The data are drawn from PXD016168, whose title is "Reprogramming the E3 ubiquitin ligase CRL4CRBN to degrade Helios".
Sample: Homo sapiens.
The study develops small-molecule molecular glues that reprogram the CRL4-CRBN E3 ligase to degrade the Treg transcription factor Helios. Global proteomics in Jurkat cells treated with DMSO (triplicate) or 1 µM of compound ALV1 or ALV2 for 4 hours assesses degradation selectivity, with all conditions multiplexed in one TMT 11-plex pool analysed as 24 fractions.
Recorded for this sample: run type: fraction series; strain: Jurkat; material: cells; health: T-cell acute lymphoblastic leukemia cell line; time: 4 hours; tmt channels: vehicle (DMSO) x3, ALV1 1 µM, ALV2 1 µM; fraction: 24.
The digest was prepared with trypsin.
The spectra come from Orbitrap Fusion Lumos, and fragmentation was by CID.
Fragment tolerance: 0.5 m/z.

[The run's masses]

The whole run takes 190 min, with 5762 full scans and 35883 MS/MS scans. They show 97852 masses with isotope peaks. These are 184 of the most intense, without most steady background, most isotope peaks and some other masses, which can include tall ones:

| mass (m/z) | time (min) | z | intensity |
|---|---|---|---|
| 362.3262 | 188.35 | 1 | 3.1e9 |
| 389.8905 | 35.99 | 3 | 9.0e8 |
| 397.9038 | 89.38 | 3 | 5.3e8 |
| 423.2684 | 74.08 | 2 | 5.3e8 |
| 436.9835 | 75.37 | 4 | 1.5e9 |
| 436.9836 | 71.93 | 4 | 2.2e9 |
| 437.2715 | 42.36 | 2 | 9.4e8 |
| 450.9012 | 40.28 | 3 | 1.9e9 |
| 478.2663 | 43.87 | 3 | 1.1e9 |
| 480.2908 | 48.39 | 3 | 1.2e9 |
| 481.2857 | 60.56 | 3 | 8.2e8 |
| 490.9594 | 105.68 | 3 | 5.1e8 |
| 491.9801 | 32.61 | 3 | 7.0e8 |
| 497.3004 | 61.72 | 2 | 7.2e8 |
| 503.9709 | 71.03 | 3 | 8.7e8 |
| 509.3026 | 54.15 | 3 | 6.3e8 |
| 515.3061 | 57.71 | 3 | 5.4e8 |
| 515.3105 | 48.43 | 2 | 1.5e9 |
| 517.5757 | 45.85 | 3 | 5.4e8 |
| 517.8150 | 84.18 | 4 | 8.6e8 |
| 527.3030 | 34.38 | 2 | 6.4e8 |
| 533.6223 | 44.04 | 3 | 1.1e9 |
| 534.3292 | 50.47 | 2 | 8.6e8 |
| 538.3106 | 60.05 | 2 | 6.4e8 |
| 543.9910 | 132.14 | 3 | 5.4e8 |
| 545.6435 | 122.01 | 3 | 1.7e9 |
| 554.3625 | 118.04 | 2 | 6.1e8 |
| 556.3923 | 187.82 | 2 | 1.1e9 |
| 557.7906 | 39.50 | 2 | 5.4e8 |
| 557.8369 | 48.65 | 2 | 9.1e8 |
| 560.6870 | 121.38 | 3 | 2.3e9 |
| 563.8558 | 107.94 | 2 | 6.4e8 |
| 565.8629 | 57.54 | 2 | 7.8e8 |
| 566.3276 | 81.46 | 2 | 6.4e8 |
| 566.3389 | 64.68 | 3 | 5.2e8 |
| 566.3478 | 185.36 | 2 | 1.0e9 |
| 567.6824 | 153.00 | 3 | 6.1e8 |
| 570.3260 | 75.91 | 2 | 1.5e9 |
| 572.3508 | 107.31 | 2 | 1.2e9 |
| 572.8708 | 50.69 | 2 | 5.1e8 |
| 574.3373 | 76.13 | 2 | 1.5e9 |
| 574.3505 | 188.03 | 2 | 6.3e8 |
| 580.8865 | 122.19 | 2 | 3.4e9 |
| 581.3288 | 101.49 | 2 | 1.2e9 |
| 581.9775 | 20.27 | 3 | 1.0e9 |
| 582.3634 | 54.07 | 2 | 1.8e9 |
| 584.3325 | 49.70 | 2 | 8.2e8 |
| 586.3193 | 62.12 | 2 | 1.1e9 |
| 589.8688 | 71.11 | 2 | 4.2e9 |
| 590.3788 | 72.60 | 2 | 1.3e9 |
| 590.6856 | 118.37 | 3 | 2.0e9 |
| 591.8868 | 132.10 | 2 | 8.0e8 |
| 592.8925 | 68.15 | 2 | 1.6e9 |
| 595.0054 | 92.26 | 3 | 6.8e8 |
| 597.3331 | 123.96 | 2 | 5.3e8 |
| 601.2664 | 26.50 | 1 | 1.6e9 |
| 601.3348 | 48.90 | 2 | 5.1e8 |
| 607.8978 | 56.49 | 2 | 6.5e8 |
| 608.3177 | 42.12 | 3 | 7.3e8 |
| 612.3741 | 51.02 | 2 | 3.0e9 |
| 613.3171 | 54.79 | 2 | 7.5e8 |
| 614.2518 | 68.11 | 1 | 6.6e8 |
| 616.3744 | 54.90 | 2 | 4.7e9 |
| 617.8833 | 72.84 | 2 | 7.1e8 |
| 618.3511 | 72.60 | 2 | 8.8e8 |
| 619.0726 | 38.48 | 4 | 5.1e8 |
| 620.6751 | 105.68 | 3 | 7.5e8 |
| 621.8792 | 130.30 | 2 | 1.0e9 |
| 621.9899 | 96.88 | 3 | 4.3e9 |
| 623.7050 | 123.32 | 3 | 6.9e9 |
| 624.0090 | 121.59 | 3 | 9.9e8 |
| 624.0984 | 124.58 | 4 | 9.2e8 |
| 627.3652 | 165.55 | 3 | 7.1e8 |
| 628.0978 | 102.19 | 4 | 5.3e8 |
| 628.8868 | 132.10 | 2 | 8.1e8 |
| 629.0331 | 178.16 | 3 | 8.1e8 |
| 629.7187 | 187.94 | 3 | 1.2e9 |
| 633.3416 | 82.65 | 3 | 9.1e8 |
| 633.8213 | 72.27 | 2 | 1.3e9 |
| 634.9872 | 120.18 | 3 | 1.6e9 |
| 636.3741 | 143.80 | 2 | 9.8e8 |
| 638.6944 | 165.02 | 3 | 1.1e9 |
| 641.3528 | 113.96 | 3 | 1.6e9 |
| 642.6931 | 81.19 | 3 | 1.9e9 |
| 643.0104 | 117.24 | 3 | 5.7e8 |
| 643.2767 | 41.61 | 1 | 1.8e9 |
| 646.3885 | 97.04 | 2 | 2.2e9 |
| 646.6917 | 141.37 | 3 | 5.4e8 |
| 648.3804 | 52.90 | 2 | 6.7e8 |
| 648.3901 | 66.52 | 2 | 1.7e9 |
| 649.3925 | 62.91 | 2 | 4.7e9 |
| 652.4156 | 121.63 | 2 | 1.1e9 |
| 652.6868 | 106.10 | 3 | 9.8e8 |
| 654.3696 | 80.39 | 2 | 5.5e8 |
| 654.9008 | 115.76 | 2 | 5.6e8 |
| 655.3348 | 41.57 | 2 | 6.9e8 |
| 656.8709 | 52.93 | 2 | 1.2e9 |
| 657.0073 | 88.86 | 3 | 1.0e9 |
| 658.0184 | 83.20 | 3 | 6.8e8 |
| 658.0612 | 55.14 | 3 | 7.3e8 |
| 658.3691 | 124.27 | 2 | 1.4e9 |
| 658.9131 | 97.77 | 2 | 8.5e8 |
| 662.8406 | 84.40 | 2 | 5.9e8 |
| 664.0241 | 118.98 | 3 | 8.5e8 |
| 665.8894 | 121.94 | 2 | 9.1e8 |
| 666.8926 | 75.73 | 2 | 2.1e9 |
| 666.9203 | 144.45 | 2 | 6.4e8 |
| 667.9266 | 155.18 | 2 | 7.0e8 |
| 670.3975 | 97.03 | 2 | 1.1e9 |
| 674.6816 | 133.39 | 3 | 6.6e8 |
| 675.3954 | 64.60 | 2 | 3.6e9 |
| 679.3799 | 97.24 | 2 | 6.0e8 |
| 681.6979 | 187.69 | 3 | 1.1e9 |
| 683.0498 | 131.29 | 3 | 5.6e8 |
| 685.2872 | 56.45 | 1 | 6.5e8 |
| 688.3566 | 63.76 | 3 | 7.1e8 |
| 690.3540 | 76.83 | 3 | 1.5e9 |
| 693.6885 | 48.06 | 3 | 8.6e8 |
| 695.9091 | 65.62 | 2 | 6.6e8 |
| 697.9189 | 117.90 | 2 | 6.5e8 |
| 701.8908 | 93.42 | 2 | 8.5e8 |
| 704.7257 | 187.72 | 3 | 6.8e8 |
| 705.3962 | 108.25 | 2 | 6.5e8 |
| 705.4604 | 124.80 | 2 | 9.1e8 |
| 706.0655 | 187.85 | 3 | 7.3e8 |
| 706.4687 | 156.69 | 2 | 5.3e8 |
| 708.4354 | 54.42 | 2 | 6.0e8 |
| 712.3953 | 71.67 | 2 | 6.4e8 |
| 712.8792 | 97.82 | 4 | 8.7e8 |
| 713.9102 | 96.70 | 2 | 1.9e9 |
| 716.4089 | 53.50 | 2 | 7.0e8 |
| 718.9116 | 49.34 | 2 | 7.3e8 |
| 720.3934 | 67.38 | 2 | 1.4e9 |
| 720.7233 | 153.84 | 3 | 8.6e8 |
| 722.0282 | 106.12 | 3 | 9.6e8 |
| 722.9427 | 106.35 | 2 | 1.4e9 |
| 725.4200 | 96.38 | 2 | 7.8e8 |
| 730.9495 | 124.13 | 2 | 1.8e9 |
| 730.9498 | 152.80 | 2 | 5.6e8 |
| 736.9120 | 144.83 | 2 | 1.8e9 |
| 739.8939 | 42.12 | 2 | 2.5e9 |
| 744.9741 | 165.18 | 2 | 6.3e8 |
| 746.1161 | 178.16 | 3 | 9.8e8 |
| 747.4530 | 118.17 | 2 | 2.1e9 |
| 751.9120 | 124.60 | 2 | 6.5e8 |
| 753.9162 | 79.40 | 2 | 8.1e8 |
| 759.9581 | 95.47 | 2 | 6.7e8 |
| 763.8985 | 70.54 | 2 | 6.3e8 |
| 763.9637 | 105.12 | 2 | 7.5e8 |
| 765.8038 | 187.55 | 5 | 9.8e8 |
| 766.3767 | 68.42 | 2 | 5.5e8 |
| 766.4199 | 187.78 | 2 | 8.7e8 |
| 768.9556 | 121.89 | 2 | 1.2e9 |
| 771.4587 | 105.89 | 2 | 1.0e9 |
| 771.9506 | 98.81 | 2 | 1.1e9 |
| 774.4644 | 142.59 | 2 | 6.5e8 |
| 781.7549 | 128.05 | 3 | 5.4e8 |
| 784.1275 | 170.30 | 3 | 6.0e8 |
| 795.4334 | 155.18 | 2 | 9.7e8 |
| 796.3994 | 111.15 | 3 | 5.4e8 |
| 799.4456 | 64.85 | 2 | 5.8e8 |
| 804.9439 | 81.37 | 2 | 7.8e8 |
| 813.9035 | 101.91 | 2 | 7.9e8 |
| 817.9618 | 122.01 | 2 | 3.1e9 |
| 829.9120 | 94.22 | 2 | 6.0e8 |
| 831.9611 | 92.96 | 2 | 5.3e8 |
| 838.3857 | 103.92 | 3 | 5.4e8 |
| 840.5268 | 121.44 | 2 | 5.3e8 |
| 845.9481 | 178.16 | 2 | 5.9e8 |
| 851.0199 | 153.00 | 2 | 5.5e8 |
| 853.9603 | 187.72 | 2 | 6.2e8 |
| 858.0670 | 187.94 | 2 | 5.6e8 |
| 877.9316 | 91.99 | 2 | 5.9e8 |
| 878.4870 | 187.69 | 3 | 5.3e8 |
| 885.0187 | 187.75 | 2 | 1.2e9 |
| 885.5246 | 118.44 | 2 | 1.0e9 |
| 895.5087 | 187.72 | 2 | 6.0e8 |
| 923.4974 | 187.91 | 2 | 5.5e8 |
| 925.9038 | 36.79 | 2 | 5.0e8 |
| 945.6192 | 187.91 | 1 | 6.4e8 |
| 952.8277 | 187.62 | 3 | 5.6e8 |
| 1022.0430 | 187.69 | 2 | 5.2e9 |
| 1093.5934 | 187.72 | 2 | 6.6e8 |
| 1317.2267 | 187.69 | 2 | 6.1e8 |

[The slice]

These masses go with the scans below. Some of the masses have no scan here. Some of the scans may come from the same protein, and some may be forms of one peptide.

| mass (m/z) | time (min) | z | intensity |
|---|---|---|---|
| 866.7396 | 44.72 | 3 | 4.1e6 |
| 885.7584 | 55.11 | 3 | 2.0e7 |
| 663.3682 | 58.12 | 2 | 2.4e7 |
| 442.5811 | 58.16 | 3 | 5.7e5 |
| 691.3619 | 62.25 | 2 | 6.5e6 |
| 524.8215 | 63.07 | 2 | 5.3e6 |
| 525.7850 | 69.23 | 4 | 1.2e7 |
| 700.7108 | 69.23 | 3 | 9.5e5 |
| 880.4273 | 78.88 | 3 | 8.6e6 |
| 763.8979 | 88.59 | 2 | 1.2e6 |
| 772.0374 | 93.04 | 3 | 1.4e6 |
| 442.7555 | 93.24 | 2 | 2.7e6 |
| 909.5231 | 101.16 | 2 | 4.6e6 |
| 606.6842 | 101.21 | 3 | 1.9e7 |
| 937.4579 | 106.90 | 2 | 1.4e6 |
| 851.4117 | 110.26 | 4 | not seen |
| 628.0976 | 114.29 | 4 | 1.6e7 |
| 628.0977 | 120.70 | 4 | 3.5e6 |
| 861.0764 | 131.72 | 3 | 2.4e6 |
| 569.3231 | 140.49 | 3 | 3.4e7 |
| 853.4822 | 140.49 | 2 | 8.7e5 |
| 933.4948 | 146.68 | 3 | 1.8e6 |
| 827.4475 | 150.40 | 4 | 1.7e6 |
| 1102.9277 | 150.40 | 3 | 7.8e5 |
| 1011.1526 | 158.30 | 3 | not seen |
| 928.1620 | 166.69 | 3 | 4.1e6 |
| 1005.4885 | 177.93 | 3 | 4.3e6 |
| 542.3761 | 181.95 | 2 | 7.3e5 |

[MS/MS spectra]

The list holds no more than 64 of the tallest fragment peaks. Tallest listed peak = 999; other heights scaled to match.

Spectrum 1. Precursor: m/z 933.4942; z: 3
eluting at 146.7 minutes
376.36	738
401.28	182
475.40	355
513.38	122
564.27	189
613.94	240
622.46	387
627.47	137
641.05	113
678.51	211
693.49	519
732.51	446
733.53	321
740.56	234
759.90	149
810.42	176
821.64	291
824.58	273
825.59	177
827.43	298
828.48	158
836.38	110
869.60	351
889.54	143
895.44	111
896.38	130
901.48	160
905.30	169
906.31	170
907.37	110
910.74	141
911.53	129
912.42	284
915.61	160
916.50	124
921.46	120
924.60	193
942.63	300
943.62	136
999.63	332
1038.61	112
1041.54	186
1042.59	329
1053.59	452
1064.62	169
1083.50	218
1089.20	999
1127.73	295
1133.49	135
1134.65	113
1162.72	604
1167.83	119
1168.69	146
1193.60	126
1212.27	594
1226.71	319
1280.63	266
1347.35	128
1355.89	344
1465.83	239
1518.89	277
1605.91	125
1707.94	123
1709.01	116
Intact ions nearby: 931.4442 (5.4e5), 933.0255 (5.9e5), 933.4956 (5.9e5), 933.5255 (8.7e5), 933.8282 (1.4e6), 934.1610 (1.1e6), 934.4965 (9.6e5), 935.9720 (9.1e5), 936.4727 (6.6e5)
Rank 1: (+229.16)-GIINLSTAQVEYSEDQQAM(+15.99)VK(+229.16)
Confidence in the match: very high
Fragment assignments:
  376.36 y_1
  475.40 y_2
  513.38 b_3
  613.94 b_10++
  622.46 y_3
  627.47 b_4
  641.05 y_9++
  678.51 b_11++
  693.49 y_4
  740.56 b_5
  759.90 b_12++
  821.64 y_5
  827.43 b_6 or y_12-H2O++
  836.38 y_12++
  999.63 b_8
  1053.59 b_17++
  1064.62 y_7
  1089.20 b_18++
  1127.73 b_9
  1162.72 b_19++
  1193.60 y_8
  1212.27 b_20++
  1226.71 b_10
  1280.63 y_9
  1355.89 b_11
  1518.89 b_12
  1605.91 b_13

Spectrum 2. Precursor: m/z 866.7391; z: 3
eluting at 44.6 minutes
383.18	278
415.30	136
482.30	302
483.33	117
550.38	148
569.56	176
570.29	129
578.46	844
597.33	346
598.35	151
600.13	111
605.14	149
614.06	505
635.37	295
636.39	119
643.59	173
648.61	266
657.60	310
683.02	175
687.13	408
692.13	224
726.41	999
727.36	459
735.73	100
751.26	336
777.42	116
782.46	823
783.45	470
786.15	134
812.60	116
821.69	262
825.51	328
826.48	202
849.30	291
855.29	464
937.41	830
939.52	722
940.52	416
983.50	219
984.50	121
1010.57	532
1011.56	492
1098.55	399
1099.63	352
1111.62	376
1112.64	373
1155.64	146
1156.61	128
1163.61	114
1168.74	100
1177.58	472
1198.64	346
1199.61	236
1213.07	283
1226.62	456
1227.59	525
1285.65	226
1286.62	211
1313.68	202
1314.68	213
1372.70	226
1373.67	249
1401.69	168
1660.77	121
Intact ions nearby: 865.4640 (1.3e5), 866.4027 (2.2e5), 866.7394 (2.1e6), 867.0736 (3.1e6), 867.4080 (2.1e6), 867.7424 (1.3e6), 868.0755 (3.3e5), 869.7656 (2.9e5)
Rank 1: (+229.16)-ANYGFSNDGASSSTANVEDVHAR
Confidence in the match: very high
Fragment assignments:
  383.18 y_3
  415.30 b_2
  482.30 y_4
  483.33 y_4 13C
  550.38 a_3
  578.46 b_3
  597.33 y_5
  598.35 y_5 13C
  600.13 y_11++
  635.37 b_4
  636.39 b_4 13C
  643.59 y_12++
  657.60 b_11++
  687.13 y_13++
  692.13 b_12-H2O++
  726.41 y_6
  727.36 y_6 13C
  751.26 y_15++
  782.46 b_5
  783.45 b_5 13C
  786.15 b_14-H2O++
  821.69 b_15-H2O++
  825.51 y_7
  826.48 y_7 13C
  937.41 b_17++
  939.52 y_8
  940.52 y_8 13C
  983.50 b_7
  984.50 b_7 13C
  1010.57 y_9
  1098.55 b_8
  1099.63 b_8 13C
  1111.62 y_10
  1155.64 b_9
  1156.61 b_9 13C
  1198.64 y_11
  1199.61 y_11 13C
  1226.62 b_10
  1285.65 y_12
  1286.62 y_12 13C
  1313.68 b_11
  1372.70 y_13

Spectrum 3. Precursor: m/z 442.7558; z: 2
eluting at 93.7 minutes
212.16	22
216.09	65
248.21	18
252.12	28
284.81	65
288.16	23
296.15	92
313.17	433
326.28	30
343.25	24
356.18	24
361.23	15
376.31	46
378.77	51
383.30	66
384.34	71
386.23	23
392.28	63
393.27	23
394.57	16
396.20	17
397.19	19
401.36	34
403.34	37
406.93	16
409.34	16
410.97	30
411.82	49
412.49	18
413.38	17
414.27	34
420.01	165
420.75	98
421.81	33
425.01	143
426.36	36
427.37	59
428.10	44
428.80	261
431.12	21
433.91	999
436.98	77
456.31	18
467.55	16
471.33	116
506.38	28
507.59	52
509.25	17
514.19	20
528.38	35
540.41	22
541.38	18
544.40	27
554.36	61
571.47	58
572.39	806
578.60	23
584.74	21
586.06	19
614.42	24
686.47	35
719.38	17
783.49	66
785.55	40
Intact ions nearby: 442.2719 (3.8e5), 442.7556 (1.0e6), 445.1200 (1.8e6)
Rank 1: unassigned

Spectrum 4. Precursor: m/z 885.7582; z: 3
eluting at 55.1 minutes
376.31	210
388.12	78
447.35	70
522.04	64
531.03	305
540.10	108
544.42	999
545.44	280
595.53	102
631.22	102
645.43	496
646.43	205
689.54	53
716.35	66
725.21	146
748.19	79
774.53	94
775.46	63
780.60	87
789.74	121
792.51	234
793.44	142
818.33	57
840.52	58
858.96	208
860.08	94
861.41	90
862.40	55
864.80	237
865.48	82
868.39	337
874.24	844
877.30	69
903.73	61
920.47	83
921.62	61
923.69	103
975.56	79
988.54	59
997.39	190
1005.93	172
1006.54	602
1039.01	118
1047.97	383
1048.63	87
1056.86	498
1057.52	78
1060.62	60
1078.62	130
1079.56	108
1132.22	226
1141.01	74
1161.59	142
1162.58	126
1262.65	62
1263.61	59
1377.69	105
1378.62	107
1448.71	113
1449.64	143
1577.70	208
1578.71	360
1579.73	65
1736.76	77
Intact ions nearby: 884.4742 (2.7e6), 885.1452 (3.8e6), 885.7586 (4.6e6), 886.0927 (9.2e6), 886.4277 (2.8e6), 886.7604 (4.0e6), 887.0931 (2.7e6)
Rank 1: (+229.16)-ASWASENGETDAEGTQM(+15.99)TPAK(+229.16)
Confidence in the match: very high
Fragment assignments:
  376.31 y_1
  447.35 y_2
  540.10 y_8++
  544.42 y_3
  545.44 y_3 13C
  645.43 y_4 or b_4
  689.54 b_11++
  725.21 b_12++
  748.19 y_12++
  774.53 y_5-H2O
  780.60 b_13-H2O++
  789.74 b_13++
  792.51 y_5
  793.44 y_5 13C
  861.41 b_6
  862.40 b_6 13C
  868.39 b_15++
  920.47 y_6
  921.62 y_6 13C
  923.69 b_16-H2O++
  975.56 b_7
  1005.93 b_17++ or y_17++
  1056.86 b_18++
  1060.62 y_8-H2O
  1078.62 y_8
  1079.56 y_8 13C
  1161.59 b_9
  1162.58 b_9 13C
  1262.65 b_10
  1263.61 b_10 13C
  1377.69 b_11
  1378.62 b_11 13C
  1448.71 b_12
  1577.70 b_13

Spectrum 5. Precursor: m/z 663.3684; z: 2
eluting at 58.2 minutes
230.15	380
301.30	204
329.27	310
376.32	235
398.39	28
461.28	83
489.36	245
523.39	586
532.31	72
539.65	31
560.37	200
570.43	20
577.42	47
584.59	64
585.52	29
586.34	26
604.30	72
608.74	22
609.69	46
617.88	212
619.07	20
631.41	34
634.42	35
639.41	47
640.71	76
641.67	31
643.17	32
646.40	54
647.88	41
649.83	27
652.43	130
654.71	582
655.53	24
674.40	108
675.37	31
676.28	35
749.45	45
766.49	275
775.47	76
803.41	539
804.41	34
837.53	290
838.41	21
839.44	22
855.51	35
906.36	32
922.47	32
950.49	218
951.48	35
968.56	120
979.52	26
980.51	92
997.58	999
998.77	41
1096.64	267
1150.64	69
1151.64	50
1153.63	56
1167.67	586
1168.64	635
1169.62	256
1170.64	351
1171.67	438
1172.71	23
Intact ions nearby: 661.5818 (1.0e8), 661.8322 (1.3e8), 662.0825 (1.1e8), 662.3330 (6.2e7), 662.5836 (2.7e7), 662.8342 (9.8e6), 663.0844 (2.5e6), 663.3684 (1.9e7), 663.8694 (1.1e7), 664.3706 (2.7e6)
Rank 1: (+229.16)-VC(+57.02)ANEFK(+229.16)
Confidence in the match: very high
Fragment assignments:
  301.30 a_1
  329.27 b_1
  376.32 y_1
  461.28 a_2
  489.36 b_2
  523.39 y_2
  532.31 a_3
  560.37 b_3
  634.42 y_3-H2O
  646.40 a_4
  652.43 y_3
  654.71 precursor-H2O++
  674.40 b_4
  675.37 b_4 13C
  749.45 y_4-NH3
  766.49 y_4
  775.47 a_5
  803.41 b_5
  804.41 b_5 13C
  837.53 y_5
  838.41 y_5 13C
  922.47 a_6
  950.49 b_6
  951.48 b_6 13C
  979.52 y_6-H2O
  980.51 y_6-NH3
  997.58 y_6
  998.77 y_6 13C

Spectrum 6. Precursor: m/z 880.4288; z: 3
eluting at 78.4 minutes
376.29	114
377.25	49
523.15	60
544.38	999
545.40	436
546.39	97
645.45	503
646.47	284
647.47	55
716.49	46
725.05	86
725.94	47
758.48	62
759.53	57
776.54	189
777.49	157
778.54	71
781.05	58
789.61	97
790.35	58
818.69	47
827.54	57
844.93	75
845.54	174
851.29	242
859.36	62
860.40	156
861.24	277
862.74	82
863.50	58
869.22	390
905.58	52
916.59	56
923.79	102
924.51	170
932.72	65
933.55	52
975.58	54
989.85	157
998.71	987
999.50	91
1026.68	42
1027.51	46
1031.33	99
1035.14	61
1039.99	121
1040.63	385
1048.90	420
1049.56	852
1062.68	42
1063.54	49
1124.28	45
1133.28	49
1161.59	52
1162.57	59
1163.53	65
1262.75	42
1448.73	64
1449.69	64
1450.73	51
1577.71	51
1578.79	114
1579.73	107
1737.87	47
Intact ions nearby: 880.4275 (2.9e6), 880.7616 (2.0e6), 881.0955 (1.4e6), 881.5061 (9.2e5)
Relative to scan 4, this peptide measures about 15.99 Da lighter. Recurring here: scan 4's b_7, b_9, b_12, b_12++, b_13, b_13++, y_1 and y_3. Shifted by that mass, divided by the ion's charge: that scan's b_18++ to 1048.90, y_5 to 776.54, y_8 to 1062.68.
Rank 1: (+229.16)-ASWASENGETDAEGTQMTPAK(+229.16)
Confidence in the match: very high
Fragment assignments:
  376.29 y_1
  544.38 y_3
  545.40 y_3 13C
  645.45 y_4
  725.05 b_12++
  758.48 y_5-H2O
  776.54 y_5
  789.61 b_13++
  859.36 b_15-H2O++
  975.58 b_7
  1048.90 b_18++
  1062.68 y_8
  1161.59 b_9
  1448.73 b_12
  1449.69 b_12 13C
  1577.71 b_13

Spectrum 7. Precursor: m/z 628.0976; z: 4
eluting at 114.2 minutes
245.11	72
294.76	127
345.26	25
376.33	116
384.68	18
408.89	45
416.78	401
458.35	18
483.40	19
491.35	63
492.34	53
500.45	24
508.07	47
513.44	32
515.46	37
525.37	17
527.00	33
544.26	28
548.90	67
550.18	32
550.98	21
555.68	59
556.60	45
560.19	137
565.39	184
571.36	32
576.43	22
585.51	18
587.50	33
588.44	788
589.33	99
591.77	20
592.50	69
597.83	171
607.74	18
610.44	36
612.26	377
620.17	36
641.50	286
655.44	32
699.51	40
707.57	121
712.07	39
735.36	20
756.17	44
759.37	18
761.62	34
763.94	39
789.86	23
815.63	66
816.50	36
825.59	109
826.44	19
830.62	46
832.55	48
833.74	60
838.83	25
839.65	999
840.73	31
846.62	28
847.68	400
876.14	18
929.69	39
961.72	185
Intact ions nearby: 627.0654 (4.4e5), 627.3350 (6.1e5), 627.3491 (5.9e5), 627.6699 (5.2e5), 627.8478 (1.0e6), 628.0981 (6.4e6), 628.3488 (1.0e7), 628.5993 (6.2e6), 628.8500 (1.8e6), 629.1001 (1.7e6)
Rank 1: (+229.16)-SVVLMSHLGRPDGVPM(+15.99)PDK(+229.16)
Confidence in the match: moderate
Also possible: (+229.16)-AVVLM(+15.99)SHLGRPDGVPM(+15.99)PDK(+229.16) (very low)
The evidence is split between these peptides.
Fragment assignments (best match):
  294.76 y_3++
  376.33 y_1
  416.78 y_5++
  491.35 y_2
  515.46 b_3
  560.19 b_14+++
  588.44 y_3
  589.33 y_3 13C
  610.44 b_4-H2O
  641.50 b_16+++
  655.44 b_10++
  707.57 y_11++
  735.36 y_4
  761.62 b_12++
  763.94 y_12++
  839.65 b_14++
  846.62 b_6
  961.72 b_16++

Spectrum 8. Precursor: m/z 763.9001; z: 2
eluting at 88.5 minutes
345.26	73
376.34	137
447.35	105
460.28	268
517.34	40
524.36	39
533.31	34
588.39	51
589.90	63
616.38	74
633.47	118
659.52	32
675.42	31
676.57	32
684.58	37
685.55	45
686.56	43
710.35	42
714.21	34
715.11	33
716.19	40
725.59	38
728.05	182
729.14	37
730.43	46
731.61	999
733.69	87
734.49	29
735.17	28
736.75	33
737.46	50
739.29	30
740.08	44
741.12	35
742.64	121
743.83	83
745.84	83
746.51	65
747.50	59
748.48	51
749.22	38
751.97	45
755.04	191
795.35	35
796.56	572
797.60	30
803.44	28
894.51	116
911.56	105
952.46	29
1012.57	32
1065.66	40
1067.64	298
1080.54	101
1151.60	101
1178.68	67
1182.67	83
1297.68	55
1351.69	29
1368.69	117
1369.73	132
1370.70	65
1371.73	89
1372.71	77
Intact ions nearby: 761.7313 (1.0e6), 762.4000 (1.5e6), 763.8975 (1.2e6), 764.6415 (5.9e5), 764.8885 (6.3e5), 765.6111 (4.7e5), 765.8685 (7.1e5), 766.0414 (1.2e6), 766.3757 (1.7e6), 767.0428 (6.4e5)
Rank 1: (+229.16)-DDGVDYWAK(+229.16)
Confidence in the match: very high
Fragment assignments:
  345.26 b_1
  376.34 y_1
  447.35 y_2
  460.28 b_2
  517.34 b_3
  588.39 a_4
  633.47 y_3
  731.61 b_5
  755.04 precursor-H2O++
  796.56 y_4
  797.60 y_4 13C
  894.51 b_6
  911.56 y_5
  1067.64 y_7
  1080.54 b_7
  1151.60 b_8
  1182.67 y_8

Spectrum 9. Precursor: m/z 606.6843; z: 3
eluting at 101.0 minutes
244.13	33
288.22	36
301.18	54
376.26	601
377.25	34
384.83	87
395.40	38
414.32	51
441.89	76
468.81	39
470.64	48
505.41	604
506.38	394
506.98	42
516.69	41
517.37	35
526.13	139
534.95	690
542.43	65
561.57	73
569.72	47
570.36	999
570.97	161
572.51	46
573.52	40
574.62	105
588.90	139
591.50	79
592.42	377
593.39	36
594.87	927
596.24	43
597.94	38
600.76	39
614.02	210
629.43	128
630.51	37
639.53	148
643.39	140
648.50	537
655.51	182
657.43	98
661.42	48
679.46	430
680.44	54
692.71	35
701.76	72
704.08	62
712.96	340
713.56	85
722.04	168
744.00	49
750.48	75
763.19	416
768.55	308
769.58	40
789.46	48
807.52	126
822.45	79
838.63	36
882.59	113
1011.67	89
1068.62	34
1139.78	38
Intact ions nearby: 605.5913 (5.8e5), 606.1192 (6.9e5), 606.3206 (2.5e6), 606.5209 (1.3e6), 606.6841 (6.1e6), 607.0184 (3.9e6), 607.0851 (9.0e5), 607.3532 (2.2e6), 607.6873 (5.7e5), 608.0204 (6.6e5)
Rank 1: (+229.16)-AIQILNEGASSEK(+229.16)
Confidence in the match: very high
Fragment assignments:
  301.18 b_1
  376.26 y_1
  377.25 y_1 13C
  384.83 b_5++
  414.32 b_2
  441.89 b_6++
  468.81 y_7++
  505.41 y_2
  526.13 y_8++ or b_8-H2O++
  534.95 b_8++
  542.43 b_3
  570.36 b_9++
  592.42 y_3
  593.39 y_3 13C
  614.02 b_10++
  648.50 b_11-H2O++
  655.51 b_4
  657.43 b_11++
  661.42 y_4-H2O
  679.46 y_4
  680.44 y_4 13C
  712.96 b_12-H2O++
  722.04 b_12++
  768.55 b_5
  769.58 b_5 13C
  789.46 y_6-H2O
  807.52 y_6
  882.59 b_6
  1011.67 b_7
  1068.62 b_8
  1139.78 b_9

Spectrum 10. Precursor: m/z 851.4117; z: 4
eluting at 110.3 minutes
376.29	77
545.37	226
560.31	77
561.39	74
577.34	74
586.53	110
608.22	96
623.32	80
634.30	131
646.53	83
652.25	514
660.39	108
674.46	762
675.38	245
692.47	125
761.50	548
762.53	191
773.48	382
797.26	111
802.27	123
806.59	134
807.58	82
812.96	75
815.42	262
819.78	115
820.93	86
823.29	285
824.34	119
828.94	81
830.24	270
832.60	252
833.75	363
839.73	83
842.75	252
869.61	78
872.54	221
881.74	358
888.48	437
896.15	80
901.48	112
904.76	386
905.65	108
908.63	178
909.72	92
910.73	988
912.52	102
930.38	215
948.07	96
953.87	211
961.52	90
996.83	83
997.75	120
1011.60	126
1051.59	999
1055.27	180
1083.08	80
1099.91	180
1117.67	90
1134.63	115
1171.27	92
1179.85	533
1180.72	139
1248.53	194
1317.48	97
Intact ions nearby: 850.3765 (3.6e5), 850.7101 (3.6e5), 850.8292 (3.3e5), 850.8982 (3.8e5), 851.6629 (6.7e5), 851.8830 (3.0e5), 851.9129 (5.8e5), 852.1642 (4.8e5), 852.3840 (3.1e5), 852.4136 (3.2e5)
Rank 1: (+229.16)-SLN(+0.98)NFC(+57.02)SQIGDDRPISYC(+57.02)HFSPNSK(+229.16)
Confidence in the match: moderate
Also possible: (+229.16)-SLNN(+0.98)FC(+57.02)SQIGDDRPISYC(+57.02)HFSPNSK(+229.16) (very low)
These differ only in where the modification sits.
Fragment assignments (best match):
  376.29 y_1
  545.37 b_3
  560.31 y_3-NH3
  577.34 y_3
  608.22 y_13+++
  646.53 y_14+++
  674.46 y_4
  675.38 y_4 13C
  761.50 y_5
  762.53 y_5 13C
  806.59 b_5
  807.58 b_5 13C
  832.60 b_19+++
  833.75 y_12++
  869.61 b_13++
  881.74 b_20+++
  908.63 y_6
  909.72 y_6 13C
  910.73 b_21+++
  1055.27 y_16++
  1099.91 b_17++
  1179.85 b_18++
  1248.53 b_19++

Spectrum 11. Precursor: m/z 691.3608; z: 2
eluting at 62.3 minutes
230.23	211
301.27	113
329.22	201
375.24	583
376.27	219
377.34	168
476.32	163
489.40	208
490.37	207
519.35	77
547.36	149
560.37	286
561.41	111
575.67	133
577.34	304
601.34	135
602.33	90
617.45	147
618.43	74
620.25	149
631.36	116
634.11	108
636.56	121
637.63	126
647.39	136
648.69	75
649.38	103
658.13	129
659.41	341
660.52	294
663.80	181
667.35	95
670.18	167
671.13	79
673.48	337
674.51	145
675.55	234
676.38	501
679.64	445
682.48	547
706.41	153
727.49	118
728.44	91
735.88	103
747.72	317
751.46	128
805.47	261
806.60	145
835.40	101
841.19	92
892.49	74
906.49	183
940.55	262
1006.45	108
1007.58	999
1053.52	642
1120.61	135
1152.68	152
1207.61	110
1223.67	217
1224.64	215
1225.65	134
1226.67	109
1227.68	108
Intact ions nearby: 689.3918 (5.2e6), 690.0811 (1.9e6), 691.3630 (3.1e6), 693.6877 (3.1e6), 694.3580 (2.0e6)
Rank 1: (+229.16)-VFAEESDLSR
Confidence in the match: very high
Fragment assignments:
  301.27 a_1
  329.22 b_1
  375.24 y_3
  476.32 b_2
  519.35 a_3
  547.36 b_3
  577.34 y_5
  676.38 b_4
  682.48 precursor-H2O++
  706.41 y_6
  805.47 b_5
  806.60 b_5 13C
  835.40 y_7
  892.49 b_6
  906.49 y_8
  1007.58 b_7
  1053.52 y_9
  1120.61 b_8
  1207.61 b_9

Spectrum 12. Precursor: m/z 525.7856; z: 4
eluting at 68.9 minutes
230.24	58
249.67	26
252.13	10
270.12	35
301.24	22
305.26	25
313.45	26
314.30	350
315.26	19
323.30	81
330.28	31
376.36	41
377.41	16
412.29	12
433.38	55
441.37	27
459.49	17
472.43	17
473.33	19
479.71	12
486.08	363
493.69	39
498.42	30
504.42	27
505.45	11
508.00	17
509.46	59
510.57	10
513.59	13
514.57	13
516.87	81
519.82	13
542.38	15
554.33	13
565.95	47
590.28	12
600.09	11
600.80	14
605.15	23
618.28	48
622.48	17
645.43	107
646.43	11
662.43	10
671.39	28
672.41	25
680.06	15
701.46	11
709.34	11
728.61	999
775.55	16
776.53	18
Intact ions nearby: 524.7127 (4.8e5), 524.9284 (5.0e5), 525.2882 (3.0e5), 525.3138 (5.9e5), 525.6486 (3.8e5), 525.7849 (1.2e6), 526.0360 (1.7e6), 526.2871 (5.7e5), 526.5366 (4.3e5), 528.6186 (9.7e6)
Rank 1: (+42.01)-SGTK(+229.16)PDILWAPHHVDR
Confidence in the match: high
Fragment assignments:
  270.12 b_3-H2O
  314.30 b_4-H2O++
  323.30 b_4++
  486.08 y_12+++ or b_7++
  509.46 y_8++
  565.95 y_9++
  645.43 b_4
  646.43 b_4 13C
  728.61 y_12++

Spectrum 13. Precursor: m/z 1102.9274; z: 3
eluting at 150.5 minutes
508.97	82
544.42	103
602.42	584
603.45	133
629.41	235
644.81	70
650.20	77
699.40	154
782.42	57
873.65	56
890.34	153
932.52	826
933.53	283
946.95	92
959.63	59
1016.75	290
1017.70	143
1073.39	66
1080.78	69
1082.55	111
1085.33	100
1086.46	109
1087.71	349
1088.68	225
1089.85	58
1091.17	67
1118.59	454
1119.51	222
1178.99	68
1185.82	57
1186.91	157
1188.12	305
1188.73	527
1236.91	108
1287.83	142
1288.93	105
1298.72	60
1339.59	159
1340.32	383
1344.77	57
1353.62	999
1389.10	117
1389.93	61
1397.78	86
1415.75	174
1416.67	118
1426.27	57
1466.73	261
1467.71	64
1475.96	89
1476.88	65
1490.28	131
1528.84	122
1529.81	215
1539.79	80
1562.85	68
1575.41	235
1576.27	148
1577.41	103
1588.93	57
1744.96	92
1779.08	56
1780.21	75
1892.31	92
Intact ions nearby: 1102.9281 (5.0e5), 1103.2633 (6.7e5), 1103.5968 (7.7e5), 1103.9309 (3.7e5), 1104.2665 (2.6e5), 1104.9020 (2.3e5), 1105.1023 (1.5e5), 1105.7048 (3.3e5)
Rank 1: (+229.16)-VGAGDTSDWPTVLSESSTTVAGK(+229.16)PEK(+229.16)
Confidence in the match: very high
Fragment assignments:
  508.97 y_5++
  544.42 y_6++
  602.42 y_3
  603.45 y_3 13C
  629.41 b_5
  890.34 y_13++
  932.52 b_8
  933.53 b_8 13C
  946.95 y_14++
  959.63 y_4
  1016.75 y_5
  1017.70 y_5 13C
  1087.71 y_6
  1088.68 y_6 13C
  1118.59 b_9
  1119.51 b_9 13C
  1186.91 y_7
  1188.12 y_18++
  1236.91 y_19-H2O++
  1287.83 y_8
  1288.93 y_8 13C
  1298.72 b_11-H2O
  1339.59 y_21++
  1353.62 b_23++
  1389.10 y_9 or y_22-NH3++
  1415.75 b_12
  1416.67 b_12 13C
  1466.73 b_25++
  1475.96 y_10
  1476.88 y_10 13C
  1528.84 b_13
  1562.85 y_11
  1744.96 b_15
  1779.08 y_13
  1780.21 y_13 13C

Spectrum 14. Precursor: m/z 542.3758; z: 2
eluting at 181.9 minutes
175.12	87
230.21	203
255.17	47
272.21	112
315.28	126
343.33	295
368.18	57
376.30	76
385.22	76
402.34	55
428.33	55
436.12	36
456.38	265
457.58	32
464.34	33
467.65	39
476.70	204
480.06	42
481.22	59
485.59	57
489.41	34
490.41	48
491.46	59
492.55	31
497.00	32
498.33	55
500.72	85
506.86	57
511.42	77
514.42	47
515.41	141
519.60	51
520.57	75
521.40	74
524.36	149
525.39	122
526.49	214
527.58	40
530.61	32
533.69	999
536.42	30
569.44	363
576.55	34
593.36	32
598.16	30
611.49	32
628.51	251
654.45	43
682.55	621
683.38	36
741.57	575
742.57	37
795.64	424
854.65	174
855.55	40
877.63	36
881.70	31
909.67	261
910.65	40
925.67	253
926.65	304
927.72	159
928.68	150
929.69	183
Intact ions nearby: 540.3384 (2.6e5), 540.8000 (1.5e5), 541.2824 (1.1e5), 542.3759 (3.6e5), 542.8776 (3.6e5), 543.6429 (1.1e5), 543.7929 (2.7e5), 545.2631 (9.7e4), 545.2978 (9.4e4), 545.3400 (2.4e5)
Rank 1: (+229.16)-ILLLLNR
Confidence in the match: high
Fragment assignments:
  175.12 y_1
  272.21 y_2-NH3
  315.28 a_1
  343.33 b_1
  385.22 y_3-NH3
  402.34 y_3
  428.33 a_2
  456.38 b_2
  457.58 b_2 13C
  498.33 y_4-NH3
  515.41 y_4
  533.69 precursor-H2O++
  569.44 b_3
  611.49 y_5-NH3
  628.51 y_5
  682.55 b_4
  683.38 b_4 13C
  741.57 y_6
  742.57 y_6 13C
  795.64 b_5
  881.70 a_6
  909.67 b_6
  910.65 b_6 13C

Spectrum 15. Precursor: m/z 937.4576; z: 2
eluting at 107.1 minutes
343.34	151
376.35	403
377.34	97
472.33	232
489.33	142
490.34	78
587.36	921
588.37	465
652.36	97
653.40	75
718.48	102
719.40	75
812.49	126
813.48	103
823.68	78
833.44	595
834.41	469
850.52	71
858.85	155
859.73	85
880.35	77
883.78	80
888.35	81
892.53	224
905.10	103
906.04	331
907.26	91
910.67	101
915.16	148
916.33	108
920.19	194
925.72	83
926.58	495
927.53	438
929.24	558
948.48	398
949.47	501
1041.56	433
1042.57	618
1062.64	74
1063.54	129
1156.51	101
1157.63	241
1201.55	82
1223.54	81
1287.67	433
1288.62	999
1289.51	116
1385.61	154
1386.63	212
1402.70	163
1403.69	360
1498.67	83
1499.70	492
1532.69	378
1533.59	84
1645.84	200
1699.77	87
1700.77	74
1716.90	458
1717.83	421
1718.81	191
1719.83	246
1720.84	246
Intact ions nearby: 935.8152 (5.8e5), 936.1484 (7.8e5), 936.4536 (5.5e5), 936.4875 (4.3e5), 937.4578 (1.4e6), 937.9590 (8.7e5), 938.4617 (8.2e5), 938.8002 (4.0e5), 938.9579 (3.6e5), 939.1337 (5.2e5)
Rank 1: (+229.16)-IEDMDDNC(+57.02)YLK(+229.16)
Confidence in the match: very high
Fragment assignments:
  343.34 b_1
  376.35 y_1
  377.34 y_1 13C
  472.33 b_2
  489.33 y_2
  587.36 b_3
  588.37 b_3 13C
  652.36 y_3
  718.48 b_4
  812.49 y_4
  833.44 b_5
  926.58 y_5
  948.48 b_6
  1041.56 y_6
  1062.64 b_7
  1156.51 y_7
  1287.67 y_8
  1385.61 b_9
  1402.70 y_9
  1498.67 b_10

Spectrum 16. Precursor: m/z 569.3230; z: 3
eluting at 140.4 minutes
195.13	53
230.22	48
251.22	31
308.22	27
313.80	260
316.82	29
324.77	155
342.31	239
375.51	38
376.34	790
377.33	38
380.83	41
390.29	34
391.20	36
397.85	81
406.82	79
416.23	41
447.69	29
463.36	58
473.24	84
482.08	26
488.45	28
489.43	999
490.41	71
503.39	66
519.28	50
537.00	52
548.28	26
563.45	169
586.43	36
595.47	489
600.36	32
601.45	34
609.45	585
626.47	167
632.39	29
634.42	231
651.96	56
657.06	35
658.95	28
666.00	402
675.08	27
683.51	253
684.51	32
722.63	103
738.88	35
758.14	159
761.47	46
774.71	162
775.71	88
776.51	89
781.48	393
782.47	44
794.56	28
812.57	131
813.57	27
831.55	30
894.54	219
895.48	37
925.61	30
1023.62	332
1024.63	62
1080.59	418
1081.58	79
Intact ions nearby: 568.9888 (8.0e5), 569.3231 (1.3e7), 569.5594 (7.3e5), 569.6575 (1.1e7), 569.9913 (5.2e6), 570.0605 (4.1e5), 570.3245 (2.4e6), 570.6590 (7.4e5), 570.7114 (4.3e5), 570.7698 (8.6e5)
Rank 1: (+229.16)-C(+57.02)IMFLEGHLK(+229.16)
Confidence in the match: very high
Fragment assignments:
  313.80 y_3++
  342.31 y_4++
  376.34 y_1
  377.33 y_1 13C
  390.29 b_1
  397.85 y_5-H2O++
  406.82 y_5++
  463.36 y_6++
  489.43 y_2
  490.41 y_2 13C
  503.39 b_2
  537.00 y_7++
  563.45 precursor-H2O+++
  609.45 b_8++
  626.47 y_3
  634.42 b_3
  658.95 y_9++
  666.00 b_9++
  683.51 y_4
  684.51 y_4 13C
  781.48 b_4
  782.47 b_4 13C
  794.56 y_5-H2O
  812.57 y_5
  813.57 y_5 13C
  894.54 b_5
  895.48 b_5 13C
  925.61 y_6
  1023.62 b_6
  1024.63 b_6 13C
  1080.59 b_7
  1081.58 b_7 13C

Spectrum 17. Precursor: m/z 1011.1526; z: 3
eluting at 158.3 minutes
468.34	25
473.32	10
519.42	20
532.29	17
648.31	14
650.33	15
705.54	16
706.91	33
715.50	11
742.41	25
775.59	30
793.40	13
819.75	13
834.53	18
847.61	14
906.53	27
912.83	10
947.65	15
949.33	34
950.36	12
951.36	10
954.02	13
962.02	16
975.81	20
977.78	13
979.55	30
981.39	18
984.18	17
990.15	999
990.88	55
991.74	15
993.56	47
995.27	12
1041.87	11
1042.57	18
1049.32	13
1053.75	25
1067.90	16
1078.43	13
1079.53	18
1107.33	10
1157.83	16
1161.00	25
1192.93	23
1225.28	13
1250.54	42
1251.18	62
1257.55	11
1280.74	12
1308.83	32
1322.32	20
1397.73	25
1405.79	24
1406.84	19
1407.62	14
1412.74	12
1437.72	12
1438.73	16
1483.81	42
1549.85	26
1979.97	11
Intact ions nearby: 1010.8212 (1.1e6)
Rank 1: (+229.16)-C(+57.02)EEGEDEEEAMVVAVIPRPEPM(+15.99)LR as its M+1 isotope
Confidence in the match: low
Also possible: (+229.16)-C(+57.02)EEGEDEEEAM(+15.99)VVAVIPRPEPMLR as its M+1 isotope (very low)
These differ only in where the modification sits.
Fragment assignments (best match):
  519.42 b_2
  949.33 b_6
  950.36 b_6 13C
  993.56 y_8-H2O
  1250.54 b_20++

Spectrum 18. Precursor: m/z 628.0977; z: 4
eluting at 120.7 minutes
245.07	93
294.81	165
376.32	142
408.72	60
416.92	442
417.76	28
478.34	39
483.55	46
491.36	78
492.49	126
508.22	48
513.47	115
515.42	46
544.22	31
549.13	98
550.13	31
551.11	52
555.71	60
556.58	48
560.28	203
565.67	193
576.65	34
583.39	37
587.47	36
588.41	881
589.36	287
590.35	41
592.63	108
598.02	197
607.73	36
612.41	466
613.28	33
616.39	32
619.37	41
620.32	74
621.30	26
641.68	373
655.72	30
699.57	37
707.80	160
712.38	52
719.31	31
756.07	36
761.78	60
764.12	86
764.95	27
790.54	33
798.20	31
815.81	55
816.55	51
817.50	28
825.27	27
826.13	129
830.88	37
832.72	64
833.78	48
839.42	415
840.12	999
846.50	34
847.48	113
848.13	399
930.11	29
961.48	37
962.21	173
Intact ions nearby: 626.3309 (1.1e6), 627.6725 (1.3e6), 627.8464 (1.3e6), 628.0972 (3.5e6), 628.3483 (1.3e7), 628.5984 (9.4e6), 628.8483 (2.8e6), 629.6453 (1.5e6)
Rank 1: (+229.16)-SVVLM(+15.99)SHLGRPDGVPMPDK(+229.16)
Confidence in the match: low
Also possible: (+229.16)-AVVLM(+15.99)SHLGRPDGVPM(+15.99)PDK(+229.16) (very low)
The evidence is split between these peptides.
Fragment assignments (best match):
  294.81 y_3++
  376.32 y_1
  491.36 y_2
  513.47 b_12+++
  515.42 b_3
  565.67 b_14+++
  588.41 y_3
  589.36 y_3 13C
  592.63 y_9++
  598.02 b_15+++
  641.68 b_16+++
  699.57 y_11++
  719.31 y_4
  756.07 y_12++
  816.55 y_5
  817.50 y_5 13C
  847.48 b_14++

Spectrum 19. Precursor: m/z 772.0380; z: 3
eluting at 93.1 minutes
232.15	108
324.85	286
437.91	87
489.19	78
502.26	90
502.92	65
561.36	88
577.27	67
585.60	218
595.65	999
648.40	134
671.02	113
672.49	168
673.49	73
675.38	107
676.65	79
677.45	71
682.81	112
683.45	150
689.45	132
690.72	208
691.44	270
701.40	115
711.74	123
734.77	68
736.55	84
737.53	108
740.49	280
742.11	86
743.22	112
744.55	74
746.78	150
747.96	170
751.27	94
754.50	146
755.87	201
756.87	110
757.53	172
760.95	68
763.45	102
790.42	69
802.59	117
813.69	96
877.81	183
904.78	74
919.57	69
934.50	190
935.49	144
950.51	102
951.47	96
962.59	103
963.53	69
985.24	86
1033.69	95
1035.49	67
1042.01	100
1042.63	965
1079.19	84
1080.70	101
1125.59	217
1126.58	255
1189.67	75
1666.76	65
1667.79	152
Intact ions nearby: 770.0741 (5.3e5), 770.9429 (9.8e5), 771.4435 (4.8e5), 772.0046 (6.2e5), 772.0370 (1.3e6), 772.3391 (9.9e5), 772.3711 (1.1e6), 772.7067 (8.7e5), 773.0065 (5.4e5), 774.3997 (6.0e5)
Rank 1: (+229.16)-FRDPEEADYC(+57.02)IQTLDGR
Confidence in the match: very high
Fragment assignments:
  232.15 y_2
  324.85 b_3++
  437.91 b_5++
  502.26 b_6++
  561.36 y_5
  595.65 b_8++
  648.40 b_3
  689.45 y_6
  747.96 b_10-H2O++
  802.59 y_7
  813.69 b_11++
  877.81 b_12++
  962.59 y_8
  963.53 y_8 13C
  1042.01 b_15++
  1125.59 y_9
  1189.67 b_8
  1666.76 y_14

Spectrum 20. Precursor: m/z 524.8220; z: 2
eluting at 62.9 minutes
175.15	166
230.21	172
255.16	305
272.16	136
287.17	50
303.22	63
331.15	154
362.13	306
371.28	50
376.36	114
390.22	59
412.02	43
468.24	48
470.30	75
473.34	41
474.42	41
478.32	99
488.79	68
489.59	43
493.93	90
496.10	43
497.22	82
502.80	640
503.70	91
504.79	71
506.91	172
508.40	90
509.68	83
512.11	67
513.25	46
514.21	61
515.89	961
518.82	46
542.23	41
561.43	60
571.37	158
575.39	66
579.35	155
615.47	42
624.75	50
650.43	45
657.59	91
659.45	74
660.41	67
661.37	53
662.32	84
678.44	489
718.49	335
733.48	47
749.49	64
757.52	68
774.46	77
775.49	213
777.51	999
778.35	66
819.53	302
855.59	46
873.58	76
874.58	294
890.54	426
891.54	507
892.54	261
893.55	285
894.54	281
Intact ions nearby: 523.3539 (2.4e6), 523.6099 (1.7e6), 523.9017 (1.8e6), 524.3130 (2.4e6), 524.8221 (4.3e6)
Rank 1: (+229.16)-TFTVVPR
Confidence in the match: very high
Fragment assignments:
  175.15 y_1
  255.16 y_2-NH3
  272.16 y_2
  303.22 a_1
  331.15 b_1
  371.28 y_3
  470.30 y_4
  478.32 b_2
  515.89 precursor-H2O++
  561.43 b_3-H2O
  571.37 y_5
  579.35 b_3
  650.43 a_4
  678.44 b_4
  718.49 y_6
  749.49 a_5
  777.51 b_5
  778.35 b_5 13C
  874.58 b_6

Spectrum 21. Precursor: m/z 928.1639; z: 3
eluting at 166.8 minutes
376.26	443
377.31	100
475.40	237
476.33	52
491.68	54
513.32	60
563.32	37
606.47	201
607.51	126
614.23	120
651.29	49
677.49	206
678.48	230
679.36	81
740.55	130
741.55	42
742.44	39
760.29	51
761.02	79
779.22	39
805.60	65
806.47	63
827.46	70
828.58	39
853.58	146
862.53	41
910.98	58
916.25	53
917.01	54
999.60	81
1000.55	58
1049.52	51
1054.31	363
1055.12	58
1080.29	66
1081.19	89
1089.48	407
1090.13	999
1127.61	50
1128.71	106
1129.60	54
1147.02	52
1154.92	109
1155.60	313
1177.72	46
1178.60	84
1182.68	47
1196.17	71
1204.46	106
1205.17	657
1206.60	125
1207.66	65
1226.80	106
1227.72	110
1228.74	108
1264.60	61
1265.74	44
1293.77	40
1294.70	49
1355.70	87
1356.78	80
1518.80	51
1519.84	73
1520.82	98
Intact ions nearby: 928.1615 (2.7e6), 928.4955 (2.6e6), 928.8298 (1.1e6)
Relative to scan 1, the neutral mass is about 15.99 Da lighter. Shared peaks include that scan's b_10, b_10++, b_11, b_11++, b_12, b_18++, y_1 and y_2. Moved by the same mass, divided by the ion's charge: that scan's b_19++ to 1154.92, b_20++ to 1204.46, y_3 to 606.47, y_4 to 677.49, y_5 to 805.60.
Rank 1: (+229.16)-GIINLSTAQVEYSEDQQAMVK(+229.16)
Confidence in the match: very high
Fragment assignments:
  376.26 y_1
  377.31 y_1 13C
  475.40 y_2
  476.33 y_2 13C
  513.32 b_3
  606.47 y_3
  614.23 b_10++
  677.49 y_4
  678.48 b_11++
  740.55 b_5
  741.55 b_5 13C
  779.22 y_11++
  805.60 y_5
  827.46 b_6
  999.60 b_8
  1000.55 b_8 13C
  1080.29 b_18-H2O++
  1089.48 b_18++
  1154.92 b_19++
  1177.72 y_8
  1204.46 b_20++
  1226.80 b_10
  1264.60 y_9
  1265.74 y_9 13C
  1355.70 b_11
  1356.78 b_11 13C
  1518.80 b_12

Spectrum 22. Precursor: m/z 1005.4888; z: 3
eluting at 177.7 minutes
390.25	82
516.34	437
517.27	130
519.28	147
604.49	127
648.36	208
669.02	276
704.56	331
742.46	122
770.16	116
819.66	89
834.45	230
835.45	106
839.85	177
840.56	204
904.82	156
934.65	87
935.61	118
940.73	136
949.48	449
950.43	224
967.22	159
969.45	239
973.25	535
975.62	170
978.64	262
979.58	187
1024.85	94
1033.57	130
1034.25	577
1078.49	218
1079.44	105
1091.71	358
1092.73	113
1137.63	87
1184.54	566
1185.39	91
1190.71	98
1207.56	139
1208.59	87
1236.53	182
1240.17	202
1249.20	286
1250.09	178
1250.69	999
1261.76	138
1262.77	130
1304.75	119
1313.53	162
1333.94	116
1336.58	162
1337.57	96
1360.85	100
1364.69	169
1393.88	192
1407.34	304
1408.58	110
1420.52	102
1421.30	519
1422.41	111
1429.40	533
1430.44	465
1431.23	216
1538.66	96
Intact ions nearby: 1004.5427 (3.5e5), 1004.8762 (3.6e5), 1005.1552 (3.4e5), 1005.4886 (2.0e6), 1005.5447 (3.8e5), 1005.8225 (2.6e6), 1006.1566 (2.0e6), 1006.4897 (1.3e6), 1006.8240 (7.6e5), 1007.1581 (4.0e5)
Rank 1: (+229.16)-C(+57.02)EEGEDEEEAMVVAVIPRPEPMLR
Confidence in the match: very high
Fragment assignments:
  390.25 b_1
  516.34 y_4
  517.27 y_4 13C
  519.28 b_2
  604.49 y_10++ or b_8++
  648.36 b_3
  704.56 b_10++
  742.46 y_6
  819.66 b_12++
  834.45 b_5
  835.45 b_5 13C
  904.82 y_16++ or b_14++
  949.48 b_6
  950.43 b_6 13C
  1033.57 y_18++
  1078.49 b_7
  1079.44 b_7 13C
  1184.54 y_21++
  1190.71 y_10-NH3
  1207.56 b_8
  1208.59 b_8 13C
  1261.76 y_11-NH3
  1262.77 y_11-NH3 13C
  1313.53 y_23++
  1336.58 b_9
  1337.57 b_9 13C
  1360.85 y_12-NH3
  1538.66 b_11

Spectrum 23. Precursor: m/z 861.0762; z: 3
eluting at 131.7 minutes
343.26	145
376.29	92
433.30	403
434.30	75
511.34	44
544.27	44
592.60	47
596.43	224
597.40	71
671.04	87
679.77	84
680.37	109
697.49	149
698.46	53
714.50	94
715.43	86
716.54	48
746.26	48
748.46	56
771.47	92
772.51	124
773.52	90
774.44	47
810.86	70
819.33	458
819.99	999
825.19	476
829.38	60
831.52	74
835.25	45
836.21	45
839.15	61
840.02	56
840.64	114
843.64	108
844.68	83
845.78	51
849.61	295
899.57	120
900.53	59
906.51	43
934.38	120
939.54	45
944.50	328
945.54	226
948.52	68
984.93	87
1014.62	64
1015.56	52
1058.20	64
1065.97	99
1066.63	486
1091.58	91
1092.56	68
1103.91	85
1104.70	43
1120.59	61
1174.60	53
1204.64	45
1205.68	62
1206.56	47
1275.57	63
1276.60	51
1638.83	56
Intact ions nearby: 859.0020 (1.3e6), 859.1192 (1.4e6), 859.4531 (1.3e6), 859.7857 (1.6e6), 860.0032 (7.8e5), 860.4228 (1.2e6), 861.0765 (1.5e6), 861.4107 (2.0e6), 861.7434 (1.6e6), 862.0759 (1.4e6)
Rank 1: (+229.16)-LPADC(+57.02)IDC(+57.02)TTNFSC(+57.02)TYGK(+229.16)
Confidence in the match: very high
Fragment assignments:
  343.26 b_1
  376.29 y_1
  433.30 y_2
  434.30 y_2 13C
  511.34 b_3
  596.43 y_3
  597.40 y_3 13C
  679.77 b_10-H2O++
  697.49 y_4
  698.46 y_4 13C
  819.33 b_12++
  899.57 b_6
  900.53 b_6 13C
  934.38 b_14-H2O++ or b_14-NH3++
  944.50 y_6
  945.54 y_6 13C
  984.93 b_15-H2O++ or b_15-NH3++
  1014.62 b_7
  1015.56 b_7 13C
  1065.97 b_16-H2O++
  1091.58 y_7
  1092.56 y_7 13C
  1103.91 b_17++
  1174.60 b_8
  1205.68 y_8
  1206.56 y_8 13C
  1275.57 b_9
  1276.60 b_9 13C

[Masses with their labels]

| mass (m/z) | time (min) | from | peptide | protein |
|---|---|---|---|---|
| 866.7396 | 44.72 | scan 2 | (+229.16)-ANYGFSNDGASSSTANVEDVHAR | HTATSF1 |
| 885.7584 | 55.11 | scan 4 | (+229.16)-ASWASENGETDAEGTQM(+15.99)TPAK(+229.16) | GTF3C1 |
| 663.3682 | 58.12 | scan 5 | (+229.16)-VC(+57.02)ANEFK(+229.16) | GTF3C1 |
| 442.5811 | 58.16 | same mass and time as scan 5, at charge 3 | (+229.16)-VC(+57.02)ANEFK(+229.16) | GTF3C1 |
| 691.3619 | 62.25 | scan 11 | (+229.16)-VFAEESDLSR | GTF3C1 |
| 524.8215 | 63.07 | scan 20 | (+229.16)-TFTVVPR | TM2D3 |
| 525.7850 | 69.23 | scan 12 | (+42.01)-SGTK(+229.16)PDILWAPHHVDR | MIOS |
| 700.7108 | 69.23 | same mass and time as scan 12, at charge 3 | (+42.01)-SGTK(+229.16)PDILWAPHHVDR | MIOS |
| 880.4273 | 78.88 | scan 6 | (+229.16)-ASWASENGETDAEGTQMTPAK(+229.16) | GTF3C1 |
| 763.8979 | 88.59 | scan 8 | (+229.16)-DDGVDYWAK(+229.16) | BCLAF1 |
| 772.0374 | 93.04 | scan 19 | (+229.16)-FRDPEEADYC(+57.02)IQTLDGR | HTATSF1 |
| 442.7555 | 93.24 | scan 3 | not assigned | - |
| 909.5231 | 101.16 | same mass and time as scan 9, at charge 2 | (+229.16)-AIQILNEGASSEK(+229.16) | MIOS |
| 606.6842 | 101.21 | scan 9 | (+229.16)-AIQILNEGASSEK(+229.16) | MIOS |
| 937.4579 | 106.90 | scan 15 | (+229.16)-IEDMDDNC(+57.02)YLK(+229.16) | CD48 |
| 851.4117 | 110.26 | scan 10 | (+229.16)-SLN(+0.98)NFC(+57.02)SQIGDDRPISYC(+57.02)HFSPNSK(+229.16) (site uncertain) | PRPF4 |
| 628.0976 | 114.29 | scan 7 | (+229.16)-SVVLMSHLGRPDGVPM(+15.99)PDK(+229.16) (uncertain) | PGK1, if the peptide is right |
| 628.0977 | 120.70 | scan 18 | (+229.16)-SVVLM(+15.99)SHLGRPDGVPMPDK(+229.16) (uncertain) | PGK1, if the peptide is right |
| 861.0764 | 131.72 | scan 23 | (+229.16)-LPADC(+57.02)IDC(+57.02)TTNFSC(+57.02)TYGK(+229.16) | TM2D3 |
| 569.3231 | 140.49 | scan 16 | (+229.16)-C(+57.02)IMFLEGHLK(+229.16) | PRPF4 |
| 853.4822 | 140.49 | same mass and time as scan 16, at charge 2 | (+229.16)-C(+57.02)IMFLEGHLK(+229.16) | PRPF4 |
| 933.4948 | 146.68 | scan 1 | (+229.16)-GIINLSTAQVEYSEDQQAM(+15.99)VK(+229.16) | KIF1B |
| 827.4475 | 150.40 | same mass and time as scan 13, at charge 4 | (+229.16)-VGAGDTSDWPTVLSESSTTVAGK(+229.16)PEK(+229.16) | SPINDOC |
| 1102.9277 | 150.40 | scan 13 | (+229.16)-VGAGDTSDWPTVLSESSTTVAGK(+229.16)PEK(+229.16) | SPINDOC |
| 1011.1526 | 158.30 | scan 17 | (+229.16)-C(+57.02)EEGEDEEEAMVVAVIPRPEPM(+15.99)LR as its M+1 isotope (site uncertain) | SPINDOC |
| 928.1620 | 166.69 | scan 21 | (+229.16)-GIINLSTAQVEYSEDQQAMVK(+229.16) | KIF1B |
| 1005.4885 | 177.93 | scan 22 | (+229.16)-C(+57.02)EEGEDEEEAMVVAVIPRPEPMLR | SPINDOC |
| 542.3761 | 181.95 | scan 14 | (+229.16)-ILLLLNR | GTF3C1 (or a close relative) |

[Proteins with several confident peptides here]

- Scans 2 and 19: 2 peptides of 17S U2 SnRNP complex component HTATSF1 (HTATSF1, O43719). These scans cover residues 73-95 and 319-335 of its 755 residues.
- Scans 4, 5, 6, 11 and 14: 4 peptides of General transcription factor 3C polypeptide 1 (GTF3C1, Q12789). These scans cover residues 240-246, 432-441, 1362-1368 and 1864-1884 of its 2109 residues. 1 of the peptides could also come from a close relative.
- Scans 9 and 12: 2 peptides of GATOR2 complex protein MIOS (MIOS, Q9NXC5). These scans cover residues 2-17 and 537-549 of its 875 residues.
- Scans 10 and 16: 2 peptides of U4/U6 small nuclear ribonucleoprotein Prp4 (PRPF4, O43172). These scans cover residues 220-244 and 399-408 of its 522 residues.
- Scans 13, 17 and 22: 2 peptides of Spindlin interactor and repressor of chromatin-binding protein (SPINDOC, Q9BUA3). These scans cover residues 19-42 and 352-377 of its 381 residues.
- Scans 20 and 23: 2 peptides of TM2 domain-containing protein 3 (TM2D3, Q9BRN9). These scans cover residues 48-54 and 77-94 of its 247 residues.